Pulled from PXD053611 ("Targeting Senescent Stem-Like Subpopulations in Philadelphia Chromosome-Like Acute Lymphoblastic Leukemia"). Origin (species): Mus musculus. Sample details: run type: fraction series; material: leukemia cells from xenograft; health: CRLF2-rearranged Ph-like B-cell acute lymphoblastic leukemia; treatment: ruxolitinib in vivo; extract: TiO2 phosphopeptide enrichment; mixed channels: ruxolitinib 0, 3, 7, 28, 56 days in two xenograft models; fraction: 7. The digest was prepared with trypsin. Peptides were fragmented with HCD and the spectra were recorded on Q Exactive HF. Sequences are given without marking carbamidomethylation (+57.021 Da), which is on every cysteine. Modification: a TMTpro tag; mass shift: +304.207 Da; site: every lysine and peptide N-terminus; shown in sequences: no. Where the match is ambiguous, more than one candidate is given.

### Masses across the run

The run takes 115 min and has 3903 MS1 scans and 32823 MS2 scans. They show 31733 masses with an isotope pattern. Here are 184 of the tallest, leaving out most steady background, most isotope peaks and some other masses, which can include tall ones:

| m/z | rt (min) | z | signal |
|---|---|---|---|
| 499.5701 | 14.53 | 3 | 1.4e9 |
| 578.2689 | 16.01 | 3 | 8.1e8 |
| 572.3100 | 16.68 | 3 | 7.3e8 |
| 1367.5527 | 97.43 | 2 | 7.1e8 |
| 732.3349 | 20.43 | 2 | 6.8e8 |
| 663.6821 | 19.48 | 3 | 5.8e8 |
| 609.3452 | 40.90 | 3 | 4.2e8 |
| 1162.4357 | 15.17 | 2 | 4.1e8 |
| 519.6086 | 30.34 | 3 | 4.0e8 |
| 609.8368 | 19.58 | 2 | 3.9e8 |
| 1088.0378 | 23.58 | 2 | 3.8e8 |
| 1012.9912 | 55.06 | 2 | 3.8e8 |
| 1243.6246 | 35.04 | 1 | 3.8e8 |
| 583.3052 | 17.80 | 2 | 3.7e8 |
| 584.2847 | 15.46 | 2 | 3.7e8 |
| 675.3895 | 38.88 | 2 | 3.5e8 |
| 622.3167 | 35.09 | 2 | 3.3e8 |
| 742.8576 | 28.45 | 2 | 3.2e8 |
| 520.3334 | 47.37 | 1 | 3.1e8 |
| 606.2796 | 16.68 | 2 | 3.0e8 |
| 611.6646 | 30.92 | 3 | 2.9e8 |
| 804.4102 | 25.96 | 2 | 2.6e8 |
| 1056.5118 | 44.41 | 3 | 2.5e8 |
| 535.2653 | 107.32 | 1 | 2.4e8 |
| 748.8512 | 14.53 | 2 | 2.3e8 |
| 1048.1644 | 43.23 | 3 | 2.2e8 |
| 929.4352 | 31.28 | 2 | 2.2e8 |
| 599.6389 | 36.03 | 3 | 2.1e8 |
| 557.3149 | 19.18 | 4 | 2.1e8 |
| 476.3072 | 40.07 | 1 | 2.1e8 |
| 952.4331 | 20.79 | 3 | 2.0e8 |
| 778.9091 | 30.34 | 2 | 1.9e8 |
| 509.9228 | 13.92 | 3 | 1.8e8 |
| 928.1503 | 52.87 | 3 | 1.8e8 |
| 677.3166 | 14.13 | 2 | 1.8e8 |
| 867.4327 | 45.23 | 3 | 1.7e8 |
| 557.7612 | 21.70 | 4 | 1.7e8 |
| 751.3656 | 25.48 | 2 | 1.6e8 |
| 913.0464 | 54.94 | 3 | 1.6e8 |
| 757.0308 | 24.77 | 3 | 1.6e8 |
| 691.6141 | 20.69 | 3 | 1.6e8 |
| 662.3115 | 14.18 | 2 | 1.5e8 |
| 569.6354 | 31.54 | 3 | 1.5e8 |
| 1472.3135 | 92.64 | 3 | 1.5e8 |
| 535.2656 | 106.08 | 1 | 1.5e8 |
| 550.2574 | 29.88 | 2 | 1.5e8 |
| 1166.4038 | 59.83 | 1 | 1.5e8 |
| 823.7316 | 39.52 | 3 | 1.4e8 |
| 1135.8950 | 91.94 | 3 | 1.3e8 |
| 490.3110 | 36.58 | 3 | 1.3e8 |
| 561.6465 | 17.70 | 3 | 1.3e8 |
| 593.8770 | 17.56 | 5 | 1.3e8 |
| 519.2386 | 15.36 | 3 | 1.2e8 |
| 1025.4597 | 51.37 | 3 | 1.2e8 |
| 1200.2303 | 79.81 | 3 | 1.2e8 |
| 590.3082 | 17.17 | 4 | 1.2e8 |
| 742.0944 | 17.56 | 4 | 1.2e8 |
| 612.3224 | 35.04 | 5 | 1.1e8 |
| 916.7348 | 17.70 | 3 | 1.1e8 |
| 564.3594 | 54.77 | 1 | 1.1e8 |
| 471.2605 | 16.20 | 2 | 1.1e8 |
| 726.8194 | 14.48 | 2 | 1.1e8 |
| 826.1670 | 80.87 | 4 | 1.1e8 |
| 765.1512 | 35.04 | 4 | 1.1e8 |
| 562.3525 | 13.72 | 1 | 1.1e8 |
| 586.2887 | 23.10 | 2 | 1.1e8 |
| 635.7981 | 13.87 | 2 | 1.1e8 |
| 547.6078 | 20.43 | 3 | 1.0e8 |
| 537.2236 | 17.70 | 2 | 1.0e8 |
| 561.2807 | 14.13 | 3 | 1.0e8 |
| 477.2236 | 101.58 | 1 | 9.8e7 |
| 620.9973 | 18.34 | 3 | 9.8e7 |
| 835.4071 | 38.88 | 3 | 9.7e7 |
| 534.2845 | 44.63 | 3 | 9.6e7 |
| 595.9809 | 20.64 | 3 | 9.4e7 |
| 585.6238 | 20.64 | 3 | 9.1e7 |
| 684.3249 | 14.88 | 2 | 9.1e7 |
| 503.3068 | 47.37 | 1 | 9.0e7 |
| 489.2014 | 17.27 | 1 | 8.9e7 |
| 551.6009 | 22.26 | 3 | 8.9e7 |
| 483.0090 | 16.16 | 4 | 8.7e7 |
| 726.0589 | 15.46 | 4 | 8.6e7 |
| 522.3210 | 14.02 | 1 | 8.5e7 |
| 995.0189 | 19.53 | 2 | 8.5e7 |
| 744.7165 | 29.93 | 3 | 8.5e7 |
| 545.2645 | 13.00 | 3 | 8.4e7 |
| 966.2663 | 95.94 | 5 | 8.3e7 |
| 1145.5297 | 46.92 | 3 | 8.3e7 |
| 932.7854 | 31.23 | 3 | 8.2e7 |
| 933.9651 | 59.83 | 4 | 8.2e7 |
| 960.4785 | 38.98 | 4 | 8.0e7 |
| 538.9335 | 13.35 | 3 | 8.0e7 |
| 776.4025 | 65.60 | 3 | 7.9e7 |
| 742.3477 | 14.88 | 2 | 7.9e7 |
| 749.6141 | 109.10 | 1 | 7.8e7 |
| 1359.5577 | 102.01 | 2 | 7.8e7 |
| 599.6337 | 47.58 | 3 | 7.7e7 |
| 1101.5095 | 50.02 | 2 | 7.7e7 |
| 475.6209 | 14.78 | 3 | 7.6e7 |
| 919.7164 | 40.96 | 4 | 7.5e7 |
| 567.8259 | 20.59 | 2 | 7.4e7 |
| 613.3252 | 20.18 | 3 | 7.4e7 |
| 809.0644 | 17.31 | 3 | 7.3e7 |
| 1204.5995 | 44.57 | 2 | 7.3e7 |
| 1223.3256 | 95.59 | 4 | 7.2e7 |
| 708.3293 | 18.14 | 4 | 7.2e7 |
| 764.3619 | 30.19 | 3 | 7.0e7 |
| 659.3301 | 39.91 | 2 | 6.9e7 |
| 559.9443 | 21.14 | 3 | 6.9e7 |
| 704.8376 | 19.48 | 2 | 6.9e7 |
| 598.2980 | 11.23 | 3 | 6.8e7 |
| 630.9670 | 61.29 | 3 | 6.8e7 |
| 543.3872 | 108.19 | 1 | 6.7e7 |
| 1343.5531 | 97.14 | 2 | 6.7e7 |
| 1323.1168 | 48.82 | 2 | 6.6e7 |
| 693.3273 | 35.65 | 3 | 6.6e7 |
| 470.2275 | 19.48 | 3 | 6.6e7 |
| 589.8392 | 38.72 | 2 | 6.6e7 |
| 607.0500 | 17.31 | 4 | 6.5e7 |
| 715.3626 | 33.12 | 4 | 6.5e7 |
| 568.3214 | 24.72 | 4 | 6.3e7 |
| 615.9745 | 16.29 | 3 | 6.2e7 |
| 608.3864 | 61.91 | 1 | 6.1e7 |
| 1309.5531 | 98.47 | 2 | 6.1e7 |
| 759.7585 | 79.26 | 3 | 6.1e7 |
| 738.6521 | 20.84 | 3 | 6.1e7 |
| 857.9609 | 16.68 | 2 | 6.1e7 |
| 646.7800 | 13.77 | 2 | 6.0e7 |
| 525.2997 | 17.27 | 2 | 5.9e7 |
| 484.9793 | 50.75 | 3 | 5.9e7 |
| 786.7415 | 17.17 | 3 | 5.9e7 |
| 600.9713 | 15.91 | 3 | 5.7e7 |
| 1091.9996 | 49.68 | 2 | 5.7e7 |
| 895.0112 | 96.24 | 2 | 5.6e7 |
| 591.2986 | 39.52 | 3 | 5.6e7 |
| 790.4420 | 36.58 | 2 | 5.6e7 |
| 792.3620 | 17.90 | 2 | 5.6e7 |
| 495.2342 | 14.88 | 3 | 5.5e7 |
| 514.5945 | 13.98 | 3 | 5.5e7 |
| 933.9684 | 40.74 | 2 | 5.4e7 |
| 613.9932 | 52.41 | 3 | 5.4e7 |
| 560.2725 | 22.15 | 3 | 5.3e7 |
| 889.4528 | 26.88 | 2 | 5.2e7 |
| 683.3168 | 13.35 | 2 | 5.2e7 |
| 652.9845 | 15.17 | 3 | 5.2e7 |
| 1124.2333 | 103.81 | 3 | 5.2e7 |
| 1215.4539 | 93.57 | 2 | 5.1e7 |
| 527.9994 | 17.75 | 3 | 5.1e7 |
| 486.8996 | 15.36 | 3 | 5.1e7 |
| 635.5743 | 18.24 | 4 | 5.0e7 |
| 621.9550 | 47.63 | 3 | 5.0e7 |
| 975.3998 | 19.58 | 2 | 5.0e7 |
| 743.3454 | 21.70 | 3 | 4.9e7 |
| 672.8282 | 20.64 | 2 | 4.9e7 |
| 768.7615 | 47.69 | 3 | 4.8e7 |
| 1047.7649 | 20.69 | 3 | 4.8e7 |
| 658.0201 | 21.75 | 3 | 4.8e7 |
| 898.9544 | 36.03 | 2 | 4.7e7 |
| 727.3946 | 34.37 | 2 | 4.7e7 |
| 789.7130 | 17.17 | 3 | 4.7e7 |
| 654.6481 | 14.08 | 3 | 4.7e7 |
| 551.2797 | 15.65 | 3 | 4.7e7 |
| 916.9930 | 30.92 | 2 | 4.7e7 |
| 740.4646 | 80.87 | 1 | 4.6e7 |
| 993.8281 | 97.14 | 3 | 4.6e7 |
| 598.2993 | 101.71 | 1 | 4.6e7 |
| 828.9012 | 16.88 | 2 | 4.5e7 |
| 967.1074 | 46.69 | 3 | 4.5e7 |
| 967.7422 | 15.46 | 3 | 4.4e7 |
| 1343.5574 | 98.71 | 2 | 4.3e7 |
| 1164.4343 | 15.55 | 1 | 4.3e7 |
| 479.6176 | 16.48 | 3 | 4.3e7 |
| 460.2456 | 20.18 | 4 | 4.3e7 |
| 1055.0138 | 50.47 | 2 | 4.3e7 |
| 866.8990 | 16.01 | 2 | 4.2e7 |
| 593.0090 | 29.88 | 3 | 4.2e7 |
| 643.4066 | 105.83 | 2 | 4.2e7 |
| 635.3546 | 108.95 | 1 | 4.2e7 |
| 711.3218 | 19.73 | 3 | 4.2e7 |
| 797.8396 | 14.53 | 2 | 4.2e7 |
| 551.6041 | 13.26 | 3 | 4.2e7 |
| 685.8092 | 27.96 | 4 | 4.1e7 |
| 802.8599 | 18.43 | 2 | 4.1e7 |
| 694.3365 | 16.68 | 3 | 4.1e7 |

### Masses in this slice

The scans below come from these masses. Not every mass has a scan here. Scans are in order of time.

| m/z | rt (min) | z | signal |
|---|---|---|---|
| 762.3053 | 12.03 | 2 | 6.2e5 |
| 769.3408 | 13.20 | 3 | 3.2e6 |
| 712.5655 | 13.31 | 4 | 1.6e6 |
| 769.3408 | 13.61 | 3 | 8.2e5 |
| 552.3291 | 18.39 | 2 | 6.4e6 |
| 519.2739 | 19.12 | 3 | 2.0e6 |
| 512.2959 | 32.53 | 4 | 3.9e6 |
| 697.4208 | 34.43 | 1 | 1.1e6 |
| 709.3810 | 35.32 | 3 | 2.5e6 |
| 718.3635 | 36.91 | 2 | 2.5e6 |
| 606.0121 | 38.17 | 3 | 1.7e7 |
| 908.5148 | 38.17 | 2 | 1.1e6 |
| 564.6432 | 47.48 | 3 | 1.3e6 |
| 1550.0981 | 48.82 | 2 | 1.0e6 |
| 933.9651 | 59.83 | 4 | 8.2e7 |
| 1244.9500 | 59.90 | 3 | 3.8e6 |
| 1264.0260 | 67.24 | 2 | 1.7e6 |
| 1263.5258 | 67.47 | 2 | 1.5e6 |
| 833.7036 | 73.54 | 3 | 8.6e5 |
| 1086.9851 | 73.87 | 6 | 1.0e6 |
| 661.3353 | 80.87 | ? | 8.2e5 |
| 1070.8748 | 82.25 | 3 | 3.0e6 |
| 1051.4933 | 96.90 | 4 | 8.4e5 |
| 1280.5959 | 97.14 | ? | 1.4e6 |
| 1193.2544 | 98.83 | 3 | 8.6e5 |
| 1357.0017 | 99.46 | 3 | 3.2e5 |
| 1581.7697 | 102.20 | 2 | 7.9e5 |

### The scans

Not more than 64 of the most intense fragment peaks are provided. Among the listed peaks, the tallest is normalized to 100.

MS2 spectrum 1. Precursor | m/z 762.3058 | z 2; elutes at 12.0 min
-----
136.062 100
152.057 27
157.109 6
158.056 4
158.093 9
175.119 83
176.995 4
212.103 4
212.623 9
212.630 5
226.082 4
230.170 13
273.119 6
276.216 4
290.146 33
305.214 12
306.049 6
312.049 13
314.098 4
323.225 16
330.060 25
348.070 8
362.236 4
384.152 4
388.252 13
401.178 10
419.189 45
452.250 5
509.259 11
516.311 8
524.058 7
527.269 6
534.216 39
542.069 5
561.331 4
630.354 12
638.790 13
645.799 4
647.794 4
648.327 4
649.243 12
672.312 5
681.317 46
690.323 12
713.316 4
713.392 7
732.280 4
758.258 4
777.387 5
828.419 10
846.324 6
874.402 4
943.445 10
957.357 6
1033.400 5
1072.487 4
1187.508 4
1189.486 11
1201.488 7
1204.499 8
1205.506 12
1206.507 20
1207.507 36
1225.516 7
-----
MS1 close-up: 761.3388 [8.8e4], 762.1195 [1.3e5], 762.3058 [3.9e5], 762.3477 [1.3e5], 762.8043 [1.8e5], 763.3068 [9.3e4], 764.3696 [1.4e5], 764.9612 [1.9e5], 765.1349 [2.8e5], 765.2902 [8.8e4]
Peptide call: M[Oxidation]QNT[Phospho]DDEDR (0.99)
Explained peaks: y1+ (175.119), y2+ (290.146), y3+ (419.189), y4+ (534.216), y5+ (649.243), b1+ (452.250), y1-H2O+ (157.109), y1-NH3+ (158.093), y2-NH3+ (273.119), y3-H2O+ (401.178), y6-H3PO4+ (732.280), y7-H3PO4+ (846.324), b2-CH4SO+ (516.311), b3-CH4SO+ (630.354), b4-H3PO4+ (777.387), precursor-H3PO4++ (713.316), tag ion (305.214)

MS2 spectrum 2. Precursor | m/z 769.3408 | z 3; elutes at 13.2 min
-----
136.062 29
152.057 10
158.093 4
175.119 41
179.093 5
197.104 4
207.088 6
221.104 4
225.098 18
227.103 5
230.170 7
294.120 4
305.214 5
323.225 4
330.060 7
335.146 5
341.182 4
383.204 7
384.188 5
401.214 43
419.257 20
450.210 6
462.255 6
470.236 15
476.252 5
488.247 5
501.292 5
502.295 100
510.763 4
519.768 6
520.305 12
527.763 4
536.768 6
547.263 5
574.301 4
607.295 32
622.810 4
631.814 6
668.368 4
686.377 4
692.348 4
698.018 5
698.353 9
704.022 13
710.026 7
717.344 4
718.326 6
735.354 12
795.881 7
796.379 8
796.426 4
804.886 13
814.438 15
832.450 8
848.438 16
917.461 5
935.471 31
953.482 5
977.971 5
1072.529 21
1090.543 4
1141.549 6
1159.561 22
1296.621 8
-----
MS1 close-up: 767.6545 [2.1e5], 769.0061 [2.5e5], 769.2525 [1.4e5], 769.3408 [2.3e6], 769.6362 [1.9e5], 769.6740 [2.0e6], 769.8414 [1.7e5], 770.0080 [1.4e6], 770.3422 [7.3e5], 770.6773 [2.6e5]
Peptide call: NTPS[Phospho]QHSHSIQHS[Phospho]PER (0.50); NT[Phospho]PSQHSHSIQHS[Phospho]PER (0.50)
Positional isomers that this scan does not fully resolve.
Explained peaks, taking the likeliest candidate: y1+ (175.119), y3+ (401.214), b1+ (419.257), b2+ (520.305), y1-NH3+ (158.093), y3-H2O+ (383.204), y3-NH3+ (384.188), y4-H3PO4+ (470.236), y5-H3PO4+ (607.295), y6-H3PO4+ (735.354), y7-H3PO4+ (848.438), y8-H3PO4+ (935.471), y9-H3PO4+ (1072.529), y9-H3PO4++ (536.768), y10-H3PO4+ (1159.561), y11-H3PO4+ (1296.621), b2-H2O+ (502.295), b4-H3PO4+ (686.377), b5-H3PO4+ (814.438), b6-H3PO4++ (476.252), b7-H3PO4++ (519.768), b9-H3PO4++ (631.814), int. HS-CO (197.104), int. HS-H2O (207.088), int. HS (225.098), int. PE (227.103), tag ion (305.214)

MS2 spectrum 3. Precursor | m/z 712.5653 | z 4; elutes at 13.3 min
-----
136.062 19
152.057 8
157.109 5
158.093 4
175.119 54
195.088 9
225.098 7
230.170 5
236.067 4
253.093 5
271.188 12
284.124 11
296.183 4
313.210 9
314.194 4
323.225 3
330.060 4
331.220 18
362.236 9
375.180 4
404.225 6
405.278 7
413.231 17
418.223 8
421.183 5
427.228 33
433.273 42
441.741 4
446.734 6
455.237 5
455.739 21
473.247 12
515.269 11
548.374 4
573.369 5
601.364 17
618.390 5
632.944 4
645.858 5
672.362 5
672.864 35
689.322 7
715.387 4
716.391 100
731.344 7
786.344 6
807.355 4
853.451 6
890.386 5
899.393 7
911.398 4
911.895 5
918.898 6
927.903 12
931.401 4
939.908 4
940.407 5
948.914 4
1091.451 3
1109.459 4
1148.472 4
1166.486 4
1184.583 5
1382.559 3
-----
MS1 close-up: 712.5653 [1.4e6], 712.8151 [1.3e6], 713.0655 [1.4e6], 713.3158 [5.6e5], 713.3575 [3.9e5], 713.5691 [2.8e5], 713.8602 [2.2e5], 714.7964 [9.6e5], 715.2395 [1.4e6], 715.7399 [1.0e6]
Peptide call: GAPADHGPEGSGGERHSDTDS[Phospho]DRR (0.65); GAPADHGPEGSGGERHS[Phospho]DTDSDRR (0.10); GAPADHGPEGSGGERHSDT[Phospho]DSDRR (0.10); other (0.15)
Positional isomers that this scan does not fully resolve.
Explained peaks, taking the likeliest candidate: y1+ (175.119), y2+ (331.220), b1+ (362.236), b2+ (433.273), b4+ (601.364), b5+ (716.391), b6+ (853.451), b6++ (427.228), b7++ (455.739), y1-H2O+ (157.109), y1-NH3+ (158.093), y2-H2O+ (313.210), y2-NH3+ (314.194), y4-H3PO4+ (515.269), y6-H3PO4+ (731.344), y15-H3PO4++ (807.355), y18-H3PO4++ (948.914), b6-H2O++ (418.223), b7-H2O++ (446.734), a2+ (405.278), a4+ (573.369), int. HG (195.088), int. HS (225.098), int. DH (253.093), int. PAD (284.124), int. PADH (421.183)

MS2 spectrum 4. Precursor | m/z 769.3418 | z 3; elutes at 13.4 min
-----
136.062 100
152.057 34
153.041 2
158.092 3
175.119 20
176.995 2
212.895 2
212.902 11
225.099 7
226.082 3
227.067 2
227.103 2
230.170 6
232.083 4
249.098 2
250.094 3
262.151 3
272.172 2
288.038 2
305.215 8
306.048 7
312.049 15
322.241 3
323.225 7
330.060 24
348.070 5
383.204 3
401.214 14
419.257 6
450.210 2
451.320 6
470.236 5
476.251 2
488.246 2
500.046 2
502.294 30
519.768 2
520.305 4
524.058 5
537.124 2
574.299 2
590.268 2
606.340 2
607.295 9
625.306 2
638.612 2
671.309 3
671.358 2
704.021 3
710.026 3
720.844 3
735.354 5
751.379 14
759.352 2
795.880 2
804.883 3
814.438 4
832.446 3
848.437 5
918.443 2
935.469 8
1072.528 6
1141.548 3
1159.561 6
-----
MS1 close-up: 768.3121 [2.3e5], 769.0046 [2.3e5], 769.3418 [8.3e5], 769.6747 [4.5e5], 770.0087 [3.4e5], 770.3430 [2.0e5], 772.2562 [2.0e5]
Peptide call: NT[Phospho]PSQHSHSIQHS[Phospho]PER (0.60); NTPS[Phospho]QHSHSIQHS[Phospho]PER (0.30); NTPSQHS[Phospho]HSIQHS[Phospho]PER (0.05)
Positional isomers that this scan does not fully resolve.
Explained peaks, taking the likeliest candidate: y1+ (175.119), y3+ (401.214), b1+ (419.257), y1-NH3+ (158.092), y3-H2O+ (383.204), y4-H3PO4+ (470.236), y5-H3PO4+ (607.295), y6-H3PO4+ (735.354), y7-H3PO4+ (848.437), y8-H3PO4+ (935.469), y9-H3PO4+ (1072.528), y10-H3PO4+ (1159.561), y14-H3PO4++ (804.883), b2-H3PO4+ (502.294), b5-H3PO4+ (814.438), b6-H3PO4++ (476.251), b7-H3PO4++ (519.768), int. PSQH (450.210), tag ion (305.215)

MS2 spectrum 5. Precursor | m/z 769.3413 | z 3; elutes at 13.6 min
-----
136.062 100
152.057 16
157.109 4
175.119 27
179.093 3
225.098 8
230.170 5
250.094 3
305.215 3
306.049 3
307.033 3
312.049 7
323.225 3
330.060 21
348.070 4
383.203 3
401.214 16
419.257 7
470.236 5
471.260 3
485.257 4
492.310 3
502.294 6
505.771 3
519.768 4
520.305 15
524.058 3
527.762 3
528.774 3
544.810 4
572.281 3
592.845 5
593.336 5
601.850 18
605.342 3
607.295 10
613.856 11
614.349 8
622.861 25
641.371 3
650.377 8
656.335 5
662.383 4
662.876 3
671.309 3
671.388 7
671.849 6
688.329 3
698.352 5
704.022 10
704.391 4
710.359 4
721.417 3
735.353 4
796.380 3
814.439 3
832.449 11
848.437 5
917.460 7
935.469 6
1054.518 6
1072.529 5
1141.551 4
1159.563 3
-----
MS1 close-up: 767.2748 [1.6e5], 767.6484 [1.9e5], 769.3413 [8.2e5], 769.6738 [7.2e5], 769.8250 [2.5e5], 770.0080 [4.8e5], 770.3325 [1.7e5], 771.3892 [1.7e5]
Peptide call: NTPSQHS[Phospho]HSIQHS[Phospho]PER (0.98)
Explained peaks: y1+ (175.119), y3+ (401.214), b1+ (419.257), b2+ (520.305), b4+ (704.391), b5+ (832.449), b6++ (485.257), y1-H2O+ (157.109), y3-H2O+ (383.203), y4-H3PO4+ (470.236), y5-H3PO4+ (607.295), y6-H3PO4+ (735.353), y7-H3PO4+ (848.437), y8-H3PO4+ (935.469), y9-H3PO4+ (1072.529), b2-H2O+ (502.294), b5-H2O+ (814.439), b7-H3PO4++ (519.768), a2+ (492.310), tag ion (305.215)

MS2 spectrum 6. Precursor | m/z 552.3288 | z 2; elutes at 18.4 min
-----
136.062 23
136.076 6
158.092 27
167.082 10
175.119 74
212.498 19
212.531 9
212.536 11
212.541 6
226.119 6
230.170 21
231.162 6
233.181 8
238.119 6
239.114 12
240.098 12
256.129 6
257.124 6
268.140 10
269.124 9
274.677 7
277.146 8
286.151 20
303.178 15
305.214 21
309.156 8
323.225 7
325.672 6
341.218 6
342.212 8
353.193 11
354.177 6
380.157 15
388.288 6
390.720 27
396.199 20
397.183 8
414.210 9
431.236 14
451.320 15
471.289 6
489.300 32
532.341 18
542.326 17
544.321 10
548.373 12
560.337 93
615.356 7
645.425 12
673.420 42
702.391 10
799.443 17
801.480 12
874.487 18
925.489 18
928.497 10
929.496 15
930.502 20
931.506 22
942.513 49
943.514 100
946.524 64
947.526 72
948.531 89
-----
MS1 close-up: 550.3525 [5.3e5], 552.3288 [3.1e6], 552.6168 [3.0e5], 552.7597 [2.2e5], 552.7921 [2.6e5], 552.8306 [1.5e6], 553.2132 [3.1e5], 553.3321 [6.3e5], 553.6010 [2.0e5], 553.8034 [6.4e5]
Peptide call: PSAIQQR (0.99)
Explained peaks: y1+ (175.119), y2+ (303.178), y3+ (431.236), y4+ (544.321), y5+ (615.356), y6+ (702.391), b2+ (489.300), b3+ (560.337), b4+ (673.420), b5+ (801.480), y1-NH3+ (158.092), y2-NH3+ (286.151), y3-NH3+ (414.210), b2-H2O+ (471.289), b3-H2O+ (542.326), a3+ (532.341), a4+ (645.425), tag ion (305.214)

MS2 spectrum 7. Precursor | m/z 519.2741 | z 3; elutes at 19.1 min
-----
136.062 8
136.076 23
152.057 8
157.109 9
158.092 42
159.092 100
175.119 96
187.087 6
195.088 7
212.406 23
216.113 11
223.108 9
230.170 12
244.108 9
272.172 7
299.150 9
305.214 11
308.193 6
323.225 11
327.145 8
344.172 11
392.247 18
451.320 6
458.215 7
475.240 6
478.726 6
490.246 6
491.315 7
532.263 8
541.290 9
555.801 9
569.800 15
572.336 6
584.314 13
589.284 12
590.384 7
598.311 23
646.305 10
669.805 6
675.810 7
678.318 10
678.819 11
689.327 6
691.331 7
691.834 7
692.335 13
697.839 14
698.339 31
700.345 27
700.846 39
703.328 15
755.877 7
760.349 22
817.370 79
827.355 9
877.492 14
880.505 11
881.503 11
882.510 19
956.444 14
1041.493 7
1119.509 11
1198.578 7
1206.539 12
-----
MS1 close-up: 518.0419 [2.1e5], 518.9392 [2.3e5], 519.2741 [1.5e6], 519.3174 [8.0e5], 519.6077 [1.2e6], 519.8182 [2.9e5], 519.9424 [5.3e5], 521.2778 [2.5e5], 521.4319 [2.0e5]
Peptide call: SYR[Dimethyl]GGGGGGGGWR (0.85); other (0.15)
Explained peaks: y1+ (175.119), y4+ (475.240), y5+ (532.263), y6+ (589.284), y7+ (646.305), y8+ (703.328), y9+ (760.349), y10+ (817.370), b1+ (392.247), b9++ (541.290), b10++ (569.800), b11++ (598.311), y1-H2O+ (157.109), y1-NH3+ (158.092), y2-NH3+ (344.172), y4-NH3+ (458.215), int. GW-CO (216.113), int. GW (244.108), imm Y (136.076), imm W (159.092), tag ion (305.214)

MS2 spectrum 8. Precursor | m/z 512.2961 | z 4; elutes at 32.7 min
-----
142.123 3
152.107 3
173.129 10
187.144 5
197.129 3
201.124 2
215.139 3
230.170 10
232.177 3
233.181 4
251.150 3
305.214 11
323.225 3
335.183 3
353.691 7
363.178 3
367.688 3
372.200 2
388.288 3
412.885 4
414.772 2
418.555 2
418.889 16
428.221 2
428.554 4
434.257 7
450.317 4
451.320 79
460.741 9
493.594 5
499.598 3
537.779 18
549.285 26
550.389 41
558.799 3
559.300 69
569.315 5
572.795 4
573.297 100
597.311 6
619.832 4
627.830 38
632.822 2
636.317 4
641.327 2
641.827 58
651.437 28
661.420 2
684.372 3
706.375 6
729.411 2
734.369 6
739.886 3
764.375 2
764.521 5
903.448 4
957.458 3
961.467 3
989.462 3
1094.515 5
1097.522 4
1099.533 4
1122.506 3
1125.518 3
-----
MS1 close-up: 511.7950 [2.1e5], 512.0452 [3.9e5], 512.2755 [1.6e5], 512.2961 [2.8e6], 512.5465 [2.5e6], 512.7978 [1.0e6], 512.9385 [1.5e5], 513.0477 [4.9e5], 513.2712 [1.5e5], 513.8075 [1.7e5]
Peptide call: EDSQRPGAHLTVK (0.99)
Explained peaks: y1+ (451.320), y2+ (550.389), y3+ (651.437), y4+ (764.521), b1+ (434.257), b2+ (549.285), b3+ (636.317), b4+ (764.375), b5++ (460.741), b7++ (537.779), b8++ (573.297), b9++ (641.827), b9+++ (428.221), b11+++ (499.598), b5-NH3+ (903.448), b9-H2O++ (632.822), b11-H2O++ (739.886), int. TV-CO (173.129), int. LT-CO (187.144), int. LT-H2O (197.129), int. TV (201.124), int. LT (215.139), int. HL (251.150), int. PGAH (363.178), int. SQR (372.200), tag ion (305.214)

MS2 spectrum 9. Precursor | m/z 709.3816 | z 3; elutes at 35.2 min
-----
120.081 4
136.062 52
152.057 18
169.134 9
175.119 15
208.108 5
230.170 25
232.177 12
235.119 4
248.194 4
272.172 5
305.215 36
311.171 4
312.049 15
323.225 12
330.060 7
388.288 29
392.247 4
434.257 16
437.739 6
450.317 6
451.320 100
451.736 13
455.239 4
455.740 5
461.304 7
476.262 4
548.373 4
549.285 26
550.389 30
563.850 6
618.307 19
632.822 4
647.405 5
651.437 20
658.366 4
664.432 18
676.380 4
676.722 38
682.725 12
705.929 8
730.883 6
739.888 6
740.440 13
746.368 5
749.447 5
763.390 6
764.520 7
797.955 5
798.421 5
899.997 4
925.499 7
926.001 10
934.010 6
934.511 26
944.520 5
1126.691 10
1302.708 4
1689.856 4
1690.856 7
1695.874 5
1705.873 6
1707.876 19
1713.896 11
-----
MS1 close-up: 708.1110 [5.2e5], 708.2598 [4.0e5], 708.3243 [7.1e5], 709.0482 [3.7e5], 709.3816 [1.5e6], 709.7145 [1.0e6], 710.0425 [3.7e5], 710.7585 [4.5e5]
Compared with scan 8, this peptide measures about 79.97 Da heavier. The peaks in common include that scan's b1+, b2+, y1+, y2+, y3+ and y4+.
Peptide call: EDS[Phospho]QRPGAHLTVK (0.99)
Explained peaks: y1+ (451.320), y2+ (550.389), y3+ (651.437), y4+ (764.520), y8+ (1126.691), y8++ (563.850), y10++ (705.929), b1+ (434.257), b2+ (549.285), y11-H3PO4++ (740.440), y12-H3PO4++ (797.955), b3-H3PO4+ (618.307), b4-H3PO4+ (746.368), b5-H3PO4++ (451.736), b9-H3PO4++ (632.822), b11-H3PO4++ (739.888), precursor-H3PO4+++ (676.722), int. PGAHL (476.262), tag ion (305.215)

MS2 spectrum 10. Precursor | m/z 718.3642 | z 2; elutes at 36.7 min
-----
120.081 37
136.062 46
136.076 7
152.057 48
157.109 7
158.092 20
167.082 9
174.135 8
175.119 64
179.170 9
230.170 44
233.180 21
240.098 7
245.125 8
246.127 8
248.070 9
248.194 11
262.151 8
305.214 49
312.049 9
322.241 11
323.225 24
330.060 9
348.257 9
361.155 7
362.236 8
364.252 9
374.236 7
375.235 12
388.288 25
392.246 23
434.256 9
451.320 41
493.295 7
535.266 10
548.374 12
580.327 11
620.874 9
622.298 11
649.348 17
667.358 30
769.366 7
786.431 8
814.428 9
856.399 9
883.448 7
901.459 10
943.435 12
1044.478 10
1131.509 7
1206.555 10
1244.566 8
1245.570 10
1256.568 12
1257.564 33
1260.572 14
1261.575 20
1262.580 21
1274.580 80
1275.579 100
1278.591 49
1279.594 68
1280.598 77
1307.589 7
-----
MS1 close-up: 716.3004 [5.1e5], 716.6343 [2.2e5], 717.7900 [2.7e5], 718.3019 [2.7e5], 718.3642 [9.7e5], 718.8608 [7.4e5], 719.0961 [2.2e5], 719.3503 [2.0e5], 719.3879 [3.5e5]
Peptide call: STSSFSCLSR (0.99)
Explained peaks: y1+ (175.119), y2+ (262.151), y3+ (375.235), y4+ (535.266), y5+ (622.298), y6+ (769.366), y7+ (856.399), y8+ (943.435), y9+ (1044.478), b1+ (392.246), b2+ (493.295), b3+ (580.327), b4+ (667.358), b5+ (814.428), b6+ (901.459), y1-H2O+ (157.109), y1-NH3+ (158.092), y2-NH3+ (245.125), b4-H2O+ (649.348), b6-H2O+ (883.448), a1+ (364.252), a5+ (786.431), int. SCL (361.155), imm F (120.081), tag ion (305.214)

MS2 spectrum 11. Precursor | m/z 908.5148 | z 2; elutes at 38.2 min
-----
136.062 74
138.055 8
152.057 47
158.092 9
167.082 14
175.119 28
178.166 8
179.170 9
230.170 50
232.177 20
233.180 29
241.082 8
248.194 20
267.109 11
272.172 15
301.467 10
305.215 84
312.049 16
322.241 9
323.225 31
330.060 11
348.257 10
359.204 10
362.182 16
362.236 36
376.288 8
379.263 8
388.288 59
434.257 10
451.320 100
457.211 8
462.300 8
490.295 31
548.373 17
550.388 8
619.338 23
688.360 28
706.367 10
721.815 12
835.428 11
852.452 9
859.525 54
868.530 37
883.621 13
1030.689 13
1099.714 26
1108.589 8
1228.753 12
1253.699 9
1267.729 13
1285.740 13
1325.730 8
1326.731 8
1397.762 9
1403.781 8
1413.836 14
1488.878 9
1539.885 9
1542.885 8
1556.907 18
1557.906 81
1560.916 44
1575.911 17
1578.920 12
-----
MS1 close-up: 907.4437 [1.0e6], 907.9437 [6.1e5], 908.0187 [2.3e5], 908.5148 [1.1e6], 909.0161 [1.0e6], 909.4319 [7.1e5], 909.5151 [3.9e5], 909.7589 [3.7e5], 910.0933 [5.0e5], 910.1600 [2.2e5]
Peptide call: GQES[Phospho]FKK (0.99)
Explained peaks: y1+ (451.320), y2+ (883.621), y3+ (1030.689), y5+ (1326.731), b1+ (362.236), b2+ (490.295), b3+ (619.338), y4-H3PO4+ (1099.714), y5-H3PO4+ (1228.753), b4-H3PO4+ (688.360), b5-H3PO4+ (835.428), b6-H3PO4+ (1267.729), a2+ (462.300), precursor-H3PO4++ (859.525), tag ion (305.215)

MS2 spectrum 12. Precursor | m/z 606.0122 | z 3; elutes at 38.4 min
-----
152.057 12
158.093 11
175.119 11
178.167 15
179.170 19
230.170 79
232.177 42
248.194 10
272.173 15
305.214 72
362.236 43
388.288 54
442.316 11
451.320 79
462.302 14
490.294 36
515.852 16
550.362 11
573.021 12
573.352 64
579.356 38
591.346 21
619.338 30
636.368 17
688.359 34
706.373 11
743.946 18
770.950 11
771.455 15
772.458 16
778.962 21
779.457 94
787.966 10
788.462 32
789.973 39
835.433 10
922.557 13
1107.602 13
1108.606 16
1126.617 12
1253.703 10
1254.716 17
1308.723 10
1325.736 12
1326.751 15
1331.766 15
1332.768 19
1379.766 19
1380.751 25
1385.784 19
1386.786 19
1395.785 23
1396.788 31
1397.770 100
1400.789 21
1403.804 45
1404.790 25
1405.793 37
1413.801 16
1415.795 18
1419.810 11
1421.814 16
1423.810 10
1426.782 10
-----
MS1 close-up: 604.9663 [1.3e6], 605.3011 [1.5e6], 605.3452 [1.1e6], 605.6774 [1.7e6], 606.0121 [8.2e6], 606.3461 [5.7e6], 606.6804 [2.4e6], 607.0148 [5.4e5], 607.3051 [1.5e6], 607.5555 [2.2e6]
The same neutral mass as scan 11, at another charge and at about the same time. Shared peaks include scan 11's b1+, b2+, b3+ and y1+.
Peptide call: GQES[Phospho]FKK (0.99)
Explained peaks: y1+ (451.320), y2++ (442.316), y3++ (515.852), b1+ (362.236), b2+ (490.294), b3+ (619.338), y4-H3PO4++ (550.362), y5-H2O+ (1308.723), b4-H3PO4+ (688.359), b5-H3PO4+ (835.433), a2+ (462.302), a3+ (591.346), precursor-H3PO4+++ (573.352), tag ion (305.214)

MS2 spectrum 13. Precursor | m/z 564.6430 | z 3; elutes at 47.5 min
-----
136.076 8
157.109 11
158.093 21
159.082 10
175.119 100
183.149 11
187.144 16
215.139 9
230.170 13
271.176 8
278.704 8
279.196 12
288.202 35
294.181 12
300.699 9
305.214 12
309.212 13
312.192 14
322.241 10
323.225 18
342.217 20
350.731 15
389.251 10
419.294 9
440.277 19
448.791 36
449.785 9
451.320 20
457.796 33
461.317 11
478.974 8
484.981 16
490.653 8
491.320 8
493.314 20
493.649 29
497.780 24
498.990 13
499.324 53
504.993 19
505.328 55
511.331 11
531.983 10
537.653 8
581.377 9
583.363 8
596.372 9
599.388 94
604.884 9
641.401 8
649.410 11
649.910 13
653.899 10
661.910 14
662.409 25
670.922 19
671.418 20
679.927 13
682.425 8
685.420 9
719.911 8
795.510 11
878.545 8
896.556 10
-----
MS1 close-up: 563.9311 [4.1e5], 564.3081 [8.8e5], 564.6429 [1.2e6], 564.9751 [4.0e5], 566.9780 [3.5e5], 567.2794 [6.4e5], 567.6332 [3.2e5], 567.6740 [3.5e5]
Peptide call: RRT[Phospho]LT[Phospho]PLTLR isolated at M+1 (0.99)
Explained peaks: y1+ (175.119), y2+ (288.202), y3+ (389.251), y5+ (599.388), b1+ (461.317), b2++ (309.212), y1-H2O+ (157.109), y1-NH3+ (158.093), y2-NH3+ (271.176), y5-H2O+ (581.377), y6-H3PO4+ (682.425), y7-H3PO4+ (795.510), b2-NH3++ (300.699), b3-H3PO4++ (350.731), b5-H3PO4++ (497.780), int. PLT-H2O (294.181), int. PLT (312.192), tag ion (305.214)

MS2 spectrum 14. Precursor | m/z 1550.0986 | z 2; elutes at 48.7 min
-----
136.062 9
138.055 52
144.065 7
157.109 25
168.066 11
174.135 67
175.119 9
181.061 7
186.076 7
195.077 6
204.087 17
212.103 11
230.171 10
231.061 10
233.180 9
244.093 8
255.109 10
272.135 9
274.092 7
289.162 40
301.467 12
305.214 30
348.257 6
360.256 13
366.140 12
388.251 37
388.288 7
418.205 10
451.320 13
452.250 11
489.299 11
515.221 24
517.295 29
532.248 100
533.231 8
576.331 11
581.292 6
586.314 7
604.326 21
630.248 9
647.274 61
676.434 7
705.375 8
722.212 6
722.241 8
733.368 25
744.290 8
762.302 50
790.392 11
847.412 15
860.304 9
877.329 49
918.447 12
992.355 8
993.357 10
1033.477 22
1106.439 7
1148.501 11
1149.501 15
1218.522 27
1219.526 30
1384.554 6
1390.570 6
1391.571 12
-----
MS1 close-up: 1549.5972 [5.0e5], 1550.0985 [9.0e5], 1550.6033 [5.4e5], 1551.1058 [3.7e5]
Peptide call: MES[Phospho]EAGADDSAEEGDLLDDDDNEDR isolated at M+2 (0.55); MESEAGADDS[Phospho]AEEGDLLDDDDNEDR isolated at M+2 (0.15); other (0.30)
Positional isomers that this scan does not fully resolve.
Explained peaks, taking the likeliest candidate: y1+ (175.119), y4+ (533.231), y8+ (993.357), y9+ (1106.439), y10+ (1219.526), y12+ (1391.571), y1-H2O+ (157.109), y2-H2O+ (272.135), y4-H2O+ (515.221), y5-H2O+ (630.248), y7-H2O+ (860.304)

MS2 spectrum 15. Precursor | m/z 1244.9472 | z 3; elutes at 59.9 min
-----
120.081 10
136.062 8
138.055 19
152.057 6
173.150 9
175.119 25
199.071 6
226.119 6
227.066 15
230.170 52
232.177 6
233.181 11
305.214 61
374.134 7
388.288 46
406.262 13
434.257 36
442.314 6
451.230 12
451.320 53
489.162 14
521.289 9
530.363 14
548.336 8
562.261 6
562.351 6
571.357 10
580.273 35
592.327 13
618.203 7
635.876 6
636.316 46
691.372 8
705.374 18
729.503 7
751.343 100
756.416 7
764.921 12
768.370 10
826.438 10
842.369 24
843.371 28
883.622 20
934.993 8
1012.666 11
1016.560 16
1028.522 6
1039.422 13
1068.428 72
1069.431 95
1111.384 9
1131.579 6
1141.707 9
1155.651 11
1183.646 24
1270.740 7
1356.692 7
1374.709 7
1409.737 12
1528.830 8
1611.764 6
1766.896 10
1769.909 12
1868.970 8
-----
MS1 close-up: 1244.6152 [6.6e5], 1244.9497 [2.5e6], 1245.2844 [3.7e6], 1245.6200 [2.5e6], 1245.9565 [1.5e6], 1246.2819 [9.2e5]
Peptide call: ESDDKPEIEDVGS[Phospho]DEEEEEKK (0.99)
Explained peaks: y1+ (451.320), y2+ (883.622), y2++ (442.314), y3+ (1012.666), y4+ (1141.707), y4++ (571.357), y5+ (1270.740), y5++ (635.876), y7+ (1528.830), y7++ (764.921), b1+ (434.257), b2+ (521.289), b3+ (636.316), b4+ (751.343), b5+ (1183.646), b5++ (592.327), b7+ (1409.737), b7++ (705.374), b9++ (826.438), b10+ (1766.896), y4-H2O++ (562.351), y10-H3PO4+ (1769.909), y11-H3PO4+ (1868.970), y11-H3PO4++ (934.993), a1+ (406.262), a5+ (1155.651), int. KP (530.363), int. DK (548.336), tag ion (305.214)

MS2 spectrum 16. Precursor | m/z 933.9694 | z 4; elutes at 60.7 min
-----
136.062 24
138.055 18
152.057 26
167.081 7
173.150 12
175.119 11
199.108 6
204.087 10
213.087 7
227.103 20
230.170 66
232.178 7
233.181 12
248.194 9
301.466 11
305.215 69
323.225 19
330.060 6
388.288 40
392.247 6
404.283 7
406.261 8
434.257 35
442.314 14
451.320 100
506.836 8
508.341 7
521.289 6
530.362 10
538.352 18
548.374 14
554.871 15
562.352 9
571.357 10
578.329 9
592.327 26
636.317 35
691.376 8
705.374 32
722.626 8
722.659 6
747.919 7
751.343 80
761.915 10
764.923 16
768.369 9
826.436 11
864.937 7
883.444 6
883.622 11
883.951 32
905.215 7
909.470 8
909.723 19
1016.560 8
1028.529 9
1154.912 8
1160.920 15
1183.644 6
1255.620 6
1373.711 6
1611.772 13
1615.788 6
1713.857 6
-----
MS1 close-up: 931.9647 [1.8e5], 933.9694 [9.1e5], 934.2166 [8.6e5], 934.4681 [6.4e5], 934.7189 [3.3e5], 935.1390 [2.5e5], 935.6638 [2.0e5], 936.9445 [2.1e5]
Same neutral mass as scan 15, at another charge. The peaks in common include that scan's b5++, b7++, b9++, y1+, y2+, y2++, y4++ and y7++.
Peptide call: ESDDKPEIEDVGS[Phospho]DEEEEEKK (0.99)
Explained peaks: y1+ (451.320), y2+ (883.622), y2++ (442.314), y3++ (506.836), y4++ (571.357), y7++ (764.923), b1+ (434.257), b2+ (521.289), b3+ (636.317), b4+ (751.343), b5+ (1183.644), b5++ (592.327), b7++ (705.374), b8++ (761.915), b9++ (826.436), b10++ (883.951), y4-H2O++ (562.352), a1+ (406.261), precursor-H3PO4++++ (909.470), int. PE-CO (199.108), int. PE (227.103), int. KP (530.362), tag ion (305.215), precursor-H3PO4++++ iso1 (909.723)

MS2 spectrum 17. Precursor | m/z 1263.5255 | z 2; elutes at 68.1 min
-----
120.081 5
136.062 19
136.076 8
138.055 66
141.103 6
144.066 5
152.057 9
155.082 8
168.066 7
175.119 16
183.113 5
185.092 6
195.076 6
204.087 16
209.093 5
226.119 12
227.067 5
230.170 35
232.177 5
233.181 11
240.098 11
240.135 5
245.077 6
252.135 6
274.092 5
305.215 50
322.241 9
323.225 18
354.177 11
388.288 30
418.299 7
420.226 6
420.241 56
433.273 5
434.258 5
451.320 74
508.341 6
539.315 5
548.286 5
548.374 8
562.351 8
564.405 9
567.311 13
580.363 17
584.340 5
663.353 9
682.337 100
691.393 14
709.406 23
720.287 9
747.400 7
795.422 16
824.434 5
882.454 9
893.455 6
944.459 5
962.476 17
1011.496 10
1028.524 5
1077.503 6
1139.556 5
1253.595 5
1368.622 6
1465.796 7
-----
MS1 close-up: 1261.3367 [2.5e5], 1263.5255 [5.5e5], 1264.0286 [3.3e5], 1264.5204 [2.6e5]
Peptide call: DFDISEQNDS[Phospho]S[Phospho]DEEK (0.99)
Explained peaks: y1+ (451.320), y2+ (580.363), y3+ (709.406), y4+ (824.434), b1+ (420.241), b2+ (567.311), b3+ (682.337), b4+ (795.422), b5+ (882.454), b6+ (1011.496), b7+ (1139.556), b8+ (1253.595), b9+ (1368.622), y2-H2O+ (562.351), y3-H2O+ (691.393), y5-H3PO4+ (893.455), a2+ (539.315), int. DE-H2O (227.067), int. DE (245.077), imm F (120.081), tag ion (305.215)

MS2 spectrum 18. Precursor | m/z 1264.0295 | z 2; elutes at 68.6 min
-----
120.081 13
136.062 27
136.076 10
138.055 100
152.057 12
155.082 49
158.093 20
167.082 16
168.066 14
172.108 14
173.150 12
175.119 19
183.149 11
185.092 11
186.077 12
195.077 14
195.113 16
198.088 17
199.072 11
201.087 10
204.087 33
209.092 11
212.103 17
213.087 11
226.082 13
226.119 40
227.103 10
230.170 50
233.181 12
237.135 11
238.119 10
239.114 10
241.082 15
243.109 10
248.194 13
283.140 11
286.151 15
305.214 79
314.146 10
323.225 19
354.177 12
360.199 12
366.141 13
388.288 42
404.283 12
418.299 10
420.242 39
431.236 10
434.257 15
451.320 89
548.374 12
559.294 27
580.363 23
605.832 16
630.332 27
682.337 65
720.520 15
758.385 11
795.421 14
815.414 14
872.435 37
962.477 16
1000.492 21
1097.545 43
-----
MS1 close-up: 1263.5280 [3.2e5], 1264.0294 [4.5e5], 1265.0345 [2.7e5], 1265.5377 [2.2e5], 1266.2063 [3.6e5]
Peptide call: DFDIS[Phospho]EQNDS[Phospho]SDEEK isolated at M+1 (0.25); DFDIS[Phospho]EQNDSS[Phospho]DEEK isolated at M+1 (0.20); DFDISEQNDS[Phospho]S[Phospho]DEEK isolated at M+1 (0.15); other (0.40)
Positional isomers that this scan does not fully resolve.
Explained peaks, taking the likeliest candidate: y1+ (451.320), y2+ (580.363), b1+ (420.242), b3+ (682.337), b4+ (795.421), imm F (120.081), tag ion (305.214)

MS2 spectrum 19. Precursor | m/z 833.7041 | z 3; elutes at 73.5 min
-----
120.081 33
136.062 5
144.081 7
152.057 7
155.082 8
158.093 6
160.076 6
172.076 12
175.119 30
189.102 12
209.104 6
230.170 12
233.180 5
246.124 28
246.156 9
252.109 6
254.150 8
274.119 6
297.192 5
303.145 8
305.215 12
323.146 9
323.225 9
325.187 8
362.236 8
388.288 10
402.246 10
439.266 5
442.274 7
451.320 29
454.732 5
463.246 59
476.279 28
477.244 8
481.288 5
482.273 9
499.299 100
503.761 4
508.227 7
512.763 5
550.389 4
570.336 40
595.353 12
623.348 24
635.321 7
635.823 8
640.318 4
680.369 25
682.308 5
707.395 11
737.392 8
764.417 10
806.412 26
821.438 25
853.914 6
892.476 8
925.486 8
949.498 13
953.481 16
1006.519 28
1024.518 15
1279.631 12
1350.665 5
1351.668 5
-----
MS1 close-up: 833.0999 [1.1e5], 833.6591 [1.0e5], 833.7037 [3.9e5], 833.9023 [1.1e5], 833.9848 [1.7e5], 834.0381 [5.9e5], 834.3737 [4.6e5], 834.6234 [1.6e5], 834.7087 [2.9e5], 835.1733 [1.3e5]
Peptide call: GNFGGS[Phospho]FAGS[Phospho]FGGAGGHAPGVAR (0.99)
Explained peaks: y1+ (175.119), y2+ (246.156), y4+ (402.246), y5+ (499.299), y6+ (570.336), y7+ (707.395), y8+ (764.417), y9+ (821.438), y10+ (892.476), y11+ (949.498), y12+ (1006.519), y12++ (503.761), b1+ (362.236), b2+ (476.279), b3+ (623.348), b4+ (680.369), b5+ (737.392), y1-NH3+ (158.093), y5-NH3+ (482.273), y15-H3PO4+ (1279.631), y15-H3PO4++ (640.318), y16-H3PO4+ (1350.665), b6-H3PO4+ (806.412), b7-H3PO4+ (953.481), b8-H3PO4+ (1024.518), a3+ (595.353), int. PG (155.082), int. HA (209.104), int. GGH (252.109), int. PGV (254.150), int. AGGH (323.146), int. APGV (325.187), imm F (120.081), tag ion (305.215), y16-H3PO4+ iso1 (1351.668)

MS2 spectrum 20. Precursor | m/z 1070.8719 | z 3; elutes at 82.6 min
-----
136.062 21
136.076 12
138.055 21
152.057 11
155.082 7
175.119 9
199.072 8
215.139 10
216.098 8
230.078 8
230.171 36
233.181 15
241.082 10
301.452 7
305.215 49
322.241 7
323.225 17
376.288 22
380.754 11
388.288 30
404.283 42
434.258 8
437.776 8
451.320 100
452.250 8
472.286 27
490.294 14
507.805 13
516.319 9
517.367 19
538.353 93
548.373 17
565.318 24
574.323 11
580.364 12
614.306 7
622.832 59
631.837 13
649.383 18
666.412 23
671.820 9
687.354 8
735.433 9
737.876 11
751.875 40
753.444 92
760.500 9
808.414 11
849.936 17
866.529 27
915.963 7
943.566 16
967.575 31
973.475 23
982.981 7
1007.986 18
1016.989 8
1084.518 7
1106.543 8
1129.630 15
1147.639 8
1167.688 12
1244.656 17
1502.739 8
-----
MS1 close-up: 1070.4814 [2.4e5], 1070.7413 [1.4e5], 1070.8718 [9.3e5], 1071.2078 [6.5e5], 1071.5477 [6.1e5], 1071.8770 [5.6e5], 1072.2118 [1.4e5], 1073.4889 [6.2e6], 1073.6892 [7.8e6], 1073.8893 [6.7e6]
Peptide call: VLSRNS[Phospho]ADDEELTNDSLTLSQSK (0.99)
Explained peaks: y1+ (451.320), y2+ (538.353), y3+ (666.412), y4+ (753.444), y5+ (866.529), y6+ (967.575), y8+ (1167.688), b1+ (404.283), b2+ (517.367), b4+ (760.500), b4++ (380.754), b5++ (437.776), b8++ (614.306), b9++ (671.820), y3-NH3+ (649.383), y4-H2O+ (735.433), b6-H3PO4+ (943.566), b6-H3PO4++ (472.286), b7-H3PO4++ (507.805), b8-H3PO4+ (1129.630), b8-H3PO4++ (565.318), b9-H3PO4+ (1244.656), b9-H3PO4++ (622.832), b10-H3PO4++ (687.354), b11-H3PO4+ (1502.739), b11-H3PO4++ (751.875), b12-H3PO4++ (808.414), b14-H3PO4++ (915.963), b15-H3PO4++ (973.475), b16-H3PO4++ (1016.989), a1+ (376.288), int. LT (215.139), int. TN (216.098), int. ND (230.078), tag ion (305.215)

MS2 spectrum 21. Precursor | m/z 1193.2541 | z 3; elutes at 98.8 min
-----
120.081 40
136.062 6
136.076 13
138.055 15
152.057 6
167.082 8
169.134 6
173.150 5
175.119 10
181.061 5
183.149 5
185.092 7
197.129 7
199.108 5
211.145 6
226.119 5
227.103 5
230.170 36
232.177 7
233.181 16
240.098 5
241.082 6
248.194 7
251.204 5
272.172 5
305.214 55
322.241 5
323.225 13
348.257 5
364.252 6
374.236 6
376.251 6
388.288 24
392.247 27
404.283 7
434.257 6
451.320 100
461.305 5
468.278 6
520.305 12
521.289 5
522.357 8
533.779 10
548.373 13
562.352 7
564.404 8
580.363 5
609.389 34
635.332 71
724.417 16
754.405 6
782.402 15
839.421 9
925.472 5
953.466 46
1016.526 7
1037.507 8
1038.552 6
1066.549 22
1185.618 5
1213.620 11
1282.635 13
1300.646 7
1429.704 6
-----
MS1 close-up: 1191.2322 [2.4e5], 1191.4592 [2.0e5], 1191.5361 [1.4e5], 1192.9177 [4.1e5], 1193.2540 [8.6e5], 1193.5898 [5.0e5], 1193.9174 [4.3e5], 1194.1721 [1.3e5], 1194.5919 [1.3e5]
Peptide call: SQDFGNLFSFPSYSQKS[Phospho]EDDSAK isolated at M+1 (0.70); SQDFGNLFSFPS[Phospho]YSQKSEDDSAK isolated at M+1 (0.15); SQDFGNLFSFPSYS[Phospho]QKSEDDSAK isolated at M+1 (0.15)
Positional isomers that this scan does not fully resolve.
Explained peaks, taking the likeliest candidate: y1+ (451.320), y2+ (522.357), y3+ (609.389), y4+ (724.417), b1+ (392.247), b2+ (520.305), b3+ (635.332), b4+ (782.402), b5+ (839.421), b6+ (953.466), b7+ (1066.549), b8+ (1213.620), b9+ (1300.646), y7-H3PO4+ (1037.507), y13-H3PO4++ (1016.526), b9-H2O+ (1282.635), b10-H2O+ (1429.704), a1+ (364.252), a4+ (754.405), a6+ (925.472), a7+ (1038.552), a8+ (1185.618), int. PS-H2O (167.082), int. PS (185.092), imm F (120.081), imm Y (136.076), tag ion (305.214)

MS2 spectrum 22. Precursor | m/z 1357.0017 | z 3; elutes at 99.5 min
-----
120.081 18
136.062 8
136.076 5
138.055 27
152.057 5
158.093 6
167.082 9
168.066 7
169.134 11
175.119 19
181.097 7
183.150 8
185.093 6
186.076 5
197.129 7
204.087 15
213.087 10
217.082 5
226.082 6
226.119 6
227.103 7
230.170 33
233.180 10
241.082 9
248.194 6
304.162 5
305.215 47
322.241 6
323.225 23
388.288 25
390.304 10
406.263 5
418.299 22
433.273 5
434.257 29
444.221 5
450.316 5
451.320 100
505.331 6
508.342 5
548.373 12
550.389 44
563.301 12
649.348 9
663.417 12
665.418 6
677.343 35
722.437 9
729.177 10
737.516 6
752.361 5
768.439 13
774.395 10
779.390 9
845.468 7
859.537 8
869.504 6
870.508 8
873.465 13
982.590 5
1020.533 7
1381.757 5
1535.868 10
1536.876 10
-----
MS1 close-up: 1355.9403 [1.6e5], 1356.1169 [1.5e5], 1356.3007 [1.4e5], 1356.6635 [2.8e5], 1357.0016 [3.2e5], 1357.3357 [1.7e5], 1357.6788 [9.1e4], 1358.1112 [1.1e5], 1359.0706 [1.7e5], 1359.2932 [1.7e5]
Peptide call: EENPVFKT[Phospho]PPCS[Phospho]QESLETENLFGDVK isolated at M+2 (0.35); EENPVFKT[Phospho]PPCSQES[Phospho]LETENLFGDVK isolated at M+2 (0.35); EENPVFKT[Phospho]PPCSQESLET[Phospho]ENLFGDVK isolated at M+2 (0.30)
Positional isomers that this scan does not fully resolve.
Explained peaks, taking the likeliest candidate: y1+ (451.320), y2+ (550.389), y3+ (665.418), y4+ (722.437), y5+ (869.504), y6+ (982.590), b1+ (434.257), b2+ (563.301), b3+ (677.343), b4+ (774.395), b5+ (873.465), b6+ (1020.533), b8-H3PO4+ (1535.868), b8-H3PO4++ (768.439), a1+ (406.263), a3+ (649.348), a5+ (845.468), imm F (120.081), tag ion (305.215), y5+ iso1 (870.508), b8-H3PO4+ iso1 (1536.876)

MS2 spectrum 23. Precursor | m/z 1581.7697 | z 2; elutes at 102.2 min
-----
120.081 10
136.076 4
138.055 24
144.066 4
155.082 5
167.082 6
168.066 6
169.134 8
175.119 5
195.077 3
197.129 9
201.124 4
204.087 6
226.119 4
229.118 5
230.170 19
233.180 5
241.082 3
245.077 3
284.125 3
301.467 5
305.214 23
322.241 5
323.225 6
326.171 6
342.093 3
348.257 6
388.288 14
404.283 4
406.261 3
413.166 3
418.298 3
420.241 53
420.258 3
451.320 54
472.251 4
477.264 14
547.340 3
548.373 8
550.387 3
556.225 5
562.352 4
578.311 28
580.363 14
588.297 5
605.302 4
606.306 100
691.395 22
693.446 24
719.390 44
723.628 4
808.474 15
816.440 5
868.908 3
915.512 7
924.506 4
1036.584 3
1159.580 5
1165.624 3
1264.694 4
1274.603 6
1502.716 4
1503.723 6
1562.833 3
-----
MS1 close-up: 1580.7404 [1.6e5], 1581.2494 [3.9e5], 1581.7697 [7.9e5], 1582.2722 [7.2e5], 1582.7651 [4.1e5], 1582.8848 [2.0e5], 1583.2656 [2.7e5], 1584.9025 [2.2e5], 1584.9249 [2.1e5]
Peptide call: DGELPVEDDIDLS[Phospho]DVELDDLEK isolated at M+1 (0.99)
Explained peaks: y1+ (451.320), y2+ (580.363), y3+ (693.446), y4+ (808.474), y6+ (1036.584), y7+ (1165.624), y8+ (1264.694), b1+ (420.241), b2+ (477.264), b3+ (606.306), b4+ (719.390), b5+ (816.440), b6+ (915.512), b8+ (1159.580), b9+ (1274.603), b11+ (1502.716), y2-H2O+ (562.352), b3-H2O+ (588.297), a3+ (578.311), a4+ (691.395), int. PV-CO (169.134), int. PV (197.129), int. VE-CO (201.124), int. VE (229.118), int. ED (245.077), int. PVE (326.171), int. PVEDD (556.225), tag ion (305.214), b11+ iso1 (1503.723)

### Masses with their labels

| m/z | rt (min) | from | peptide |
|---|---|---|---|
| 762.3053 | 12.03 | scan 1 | M[Oxidation]QNT[Phospho]DDEDR |
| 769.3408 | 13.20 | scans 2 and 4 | NT[Phospho]PSQHSHSIQHS[Phospho]PER (site uncertain) |
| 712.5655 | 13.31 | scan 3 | GAPADHGPEGSGGERHSDTDS[Phospho]DRR (site uncertain) |
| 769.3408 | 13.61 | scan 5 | NTPSQHS[Phospho]HSIQHS[Phospho]PER |
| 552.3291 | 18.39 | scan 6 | PSAIQQR |
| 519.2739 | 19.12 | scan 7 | SYR[Dimethyl]GGGGGGGGWR |
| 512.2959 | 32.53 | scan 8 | EDSQRPGAHLTVK |
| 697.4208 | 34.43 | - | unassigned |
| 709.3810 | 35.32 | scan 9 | EDS[Phospho]QRPGAHLTVK |
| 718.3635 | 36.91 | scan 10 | STSSFSCLSR |
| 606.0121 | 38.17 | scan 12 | GQES[Phospho]FKK |
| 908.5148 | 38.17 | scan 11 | GQES[Phospho]FKK |
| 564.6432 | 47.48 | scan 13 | RRT[Phospho]LT[Phospho]PLTLR isolated at M+1 |
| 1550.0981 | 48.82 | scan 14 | MES[Phospho]EAGADDSAEEGDLLDDDDNEDR isolated at M+2 (uncertain) |
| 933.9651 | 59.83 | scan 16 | ESDDKPEIEDVGS[Phospho]DEEEEEKK |
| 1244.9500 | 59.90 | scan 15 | ESDDKPEIEDVGS[Phospho]DEEEEEKK |
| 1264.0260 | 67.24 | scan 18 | DFDIS[Phospho]EQNDS[Phospho]SDEEK isolated at M+1 (only a guess) |
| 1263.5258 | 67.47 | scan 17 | DFDISEQNDS[Phospho]S[Phospho]DEEK |
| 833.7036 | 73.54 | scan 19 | GNFGGS[Phospho]FAGS[Phospho]FGGAGGHAPGVAR |
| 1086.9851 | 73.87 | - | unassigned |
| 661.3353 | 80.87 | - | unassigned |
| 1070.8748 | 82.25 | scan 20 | VLSRNS[Phospho]ADDEELTNDSLTLSQSK |
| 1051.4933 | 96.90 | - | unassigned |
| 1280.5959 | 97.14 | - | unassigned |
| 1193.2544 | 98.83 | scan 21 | SQDFGNLFSFPSYSQKS[Phospho]EDDSAK isolated at M+1 (site uncertain) |
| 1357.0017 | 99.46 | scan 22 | EENPVFKT[Phospho]PPCS[Phospho]QESLETENLFGDVK isolated at M+2 (site uncertain) |
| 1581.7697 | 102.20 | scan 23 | DGELPVEDDIDLS[Phospho]DVELDDLEK isolated at M+1 |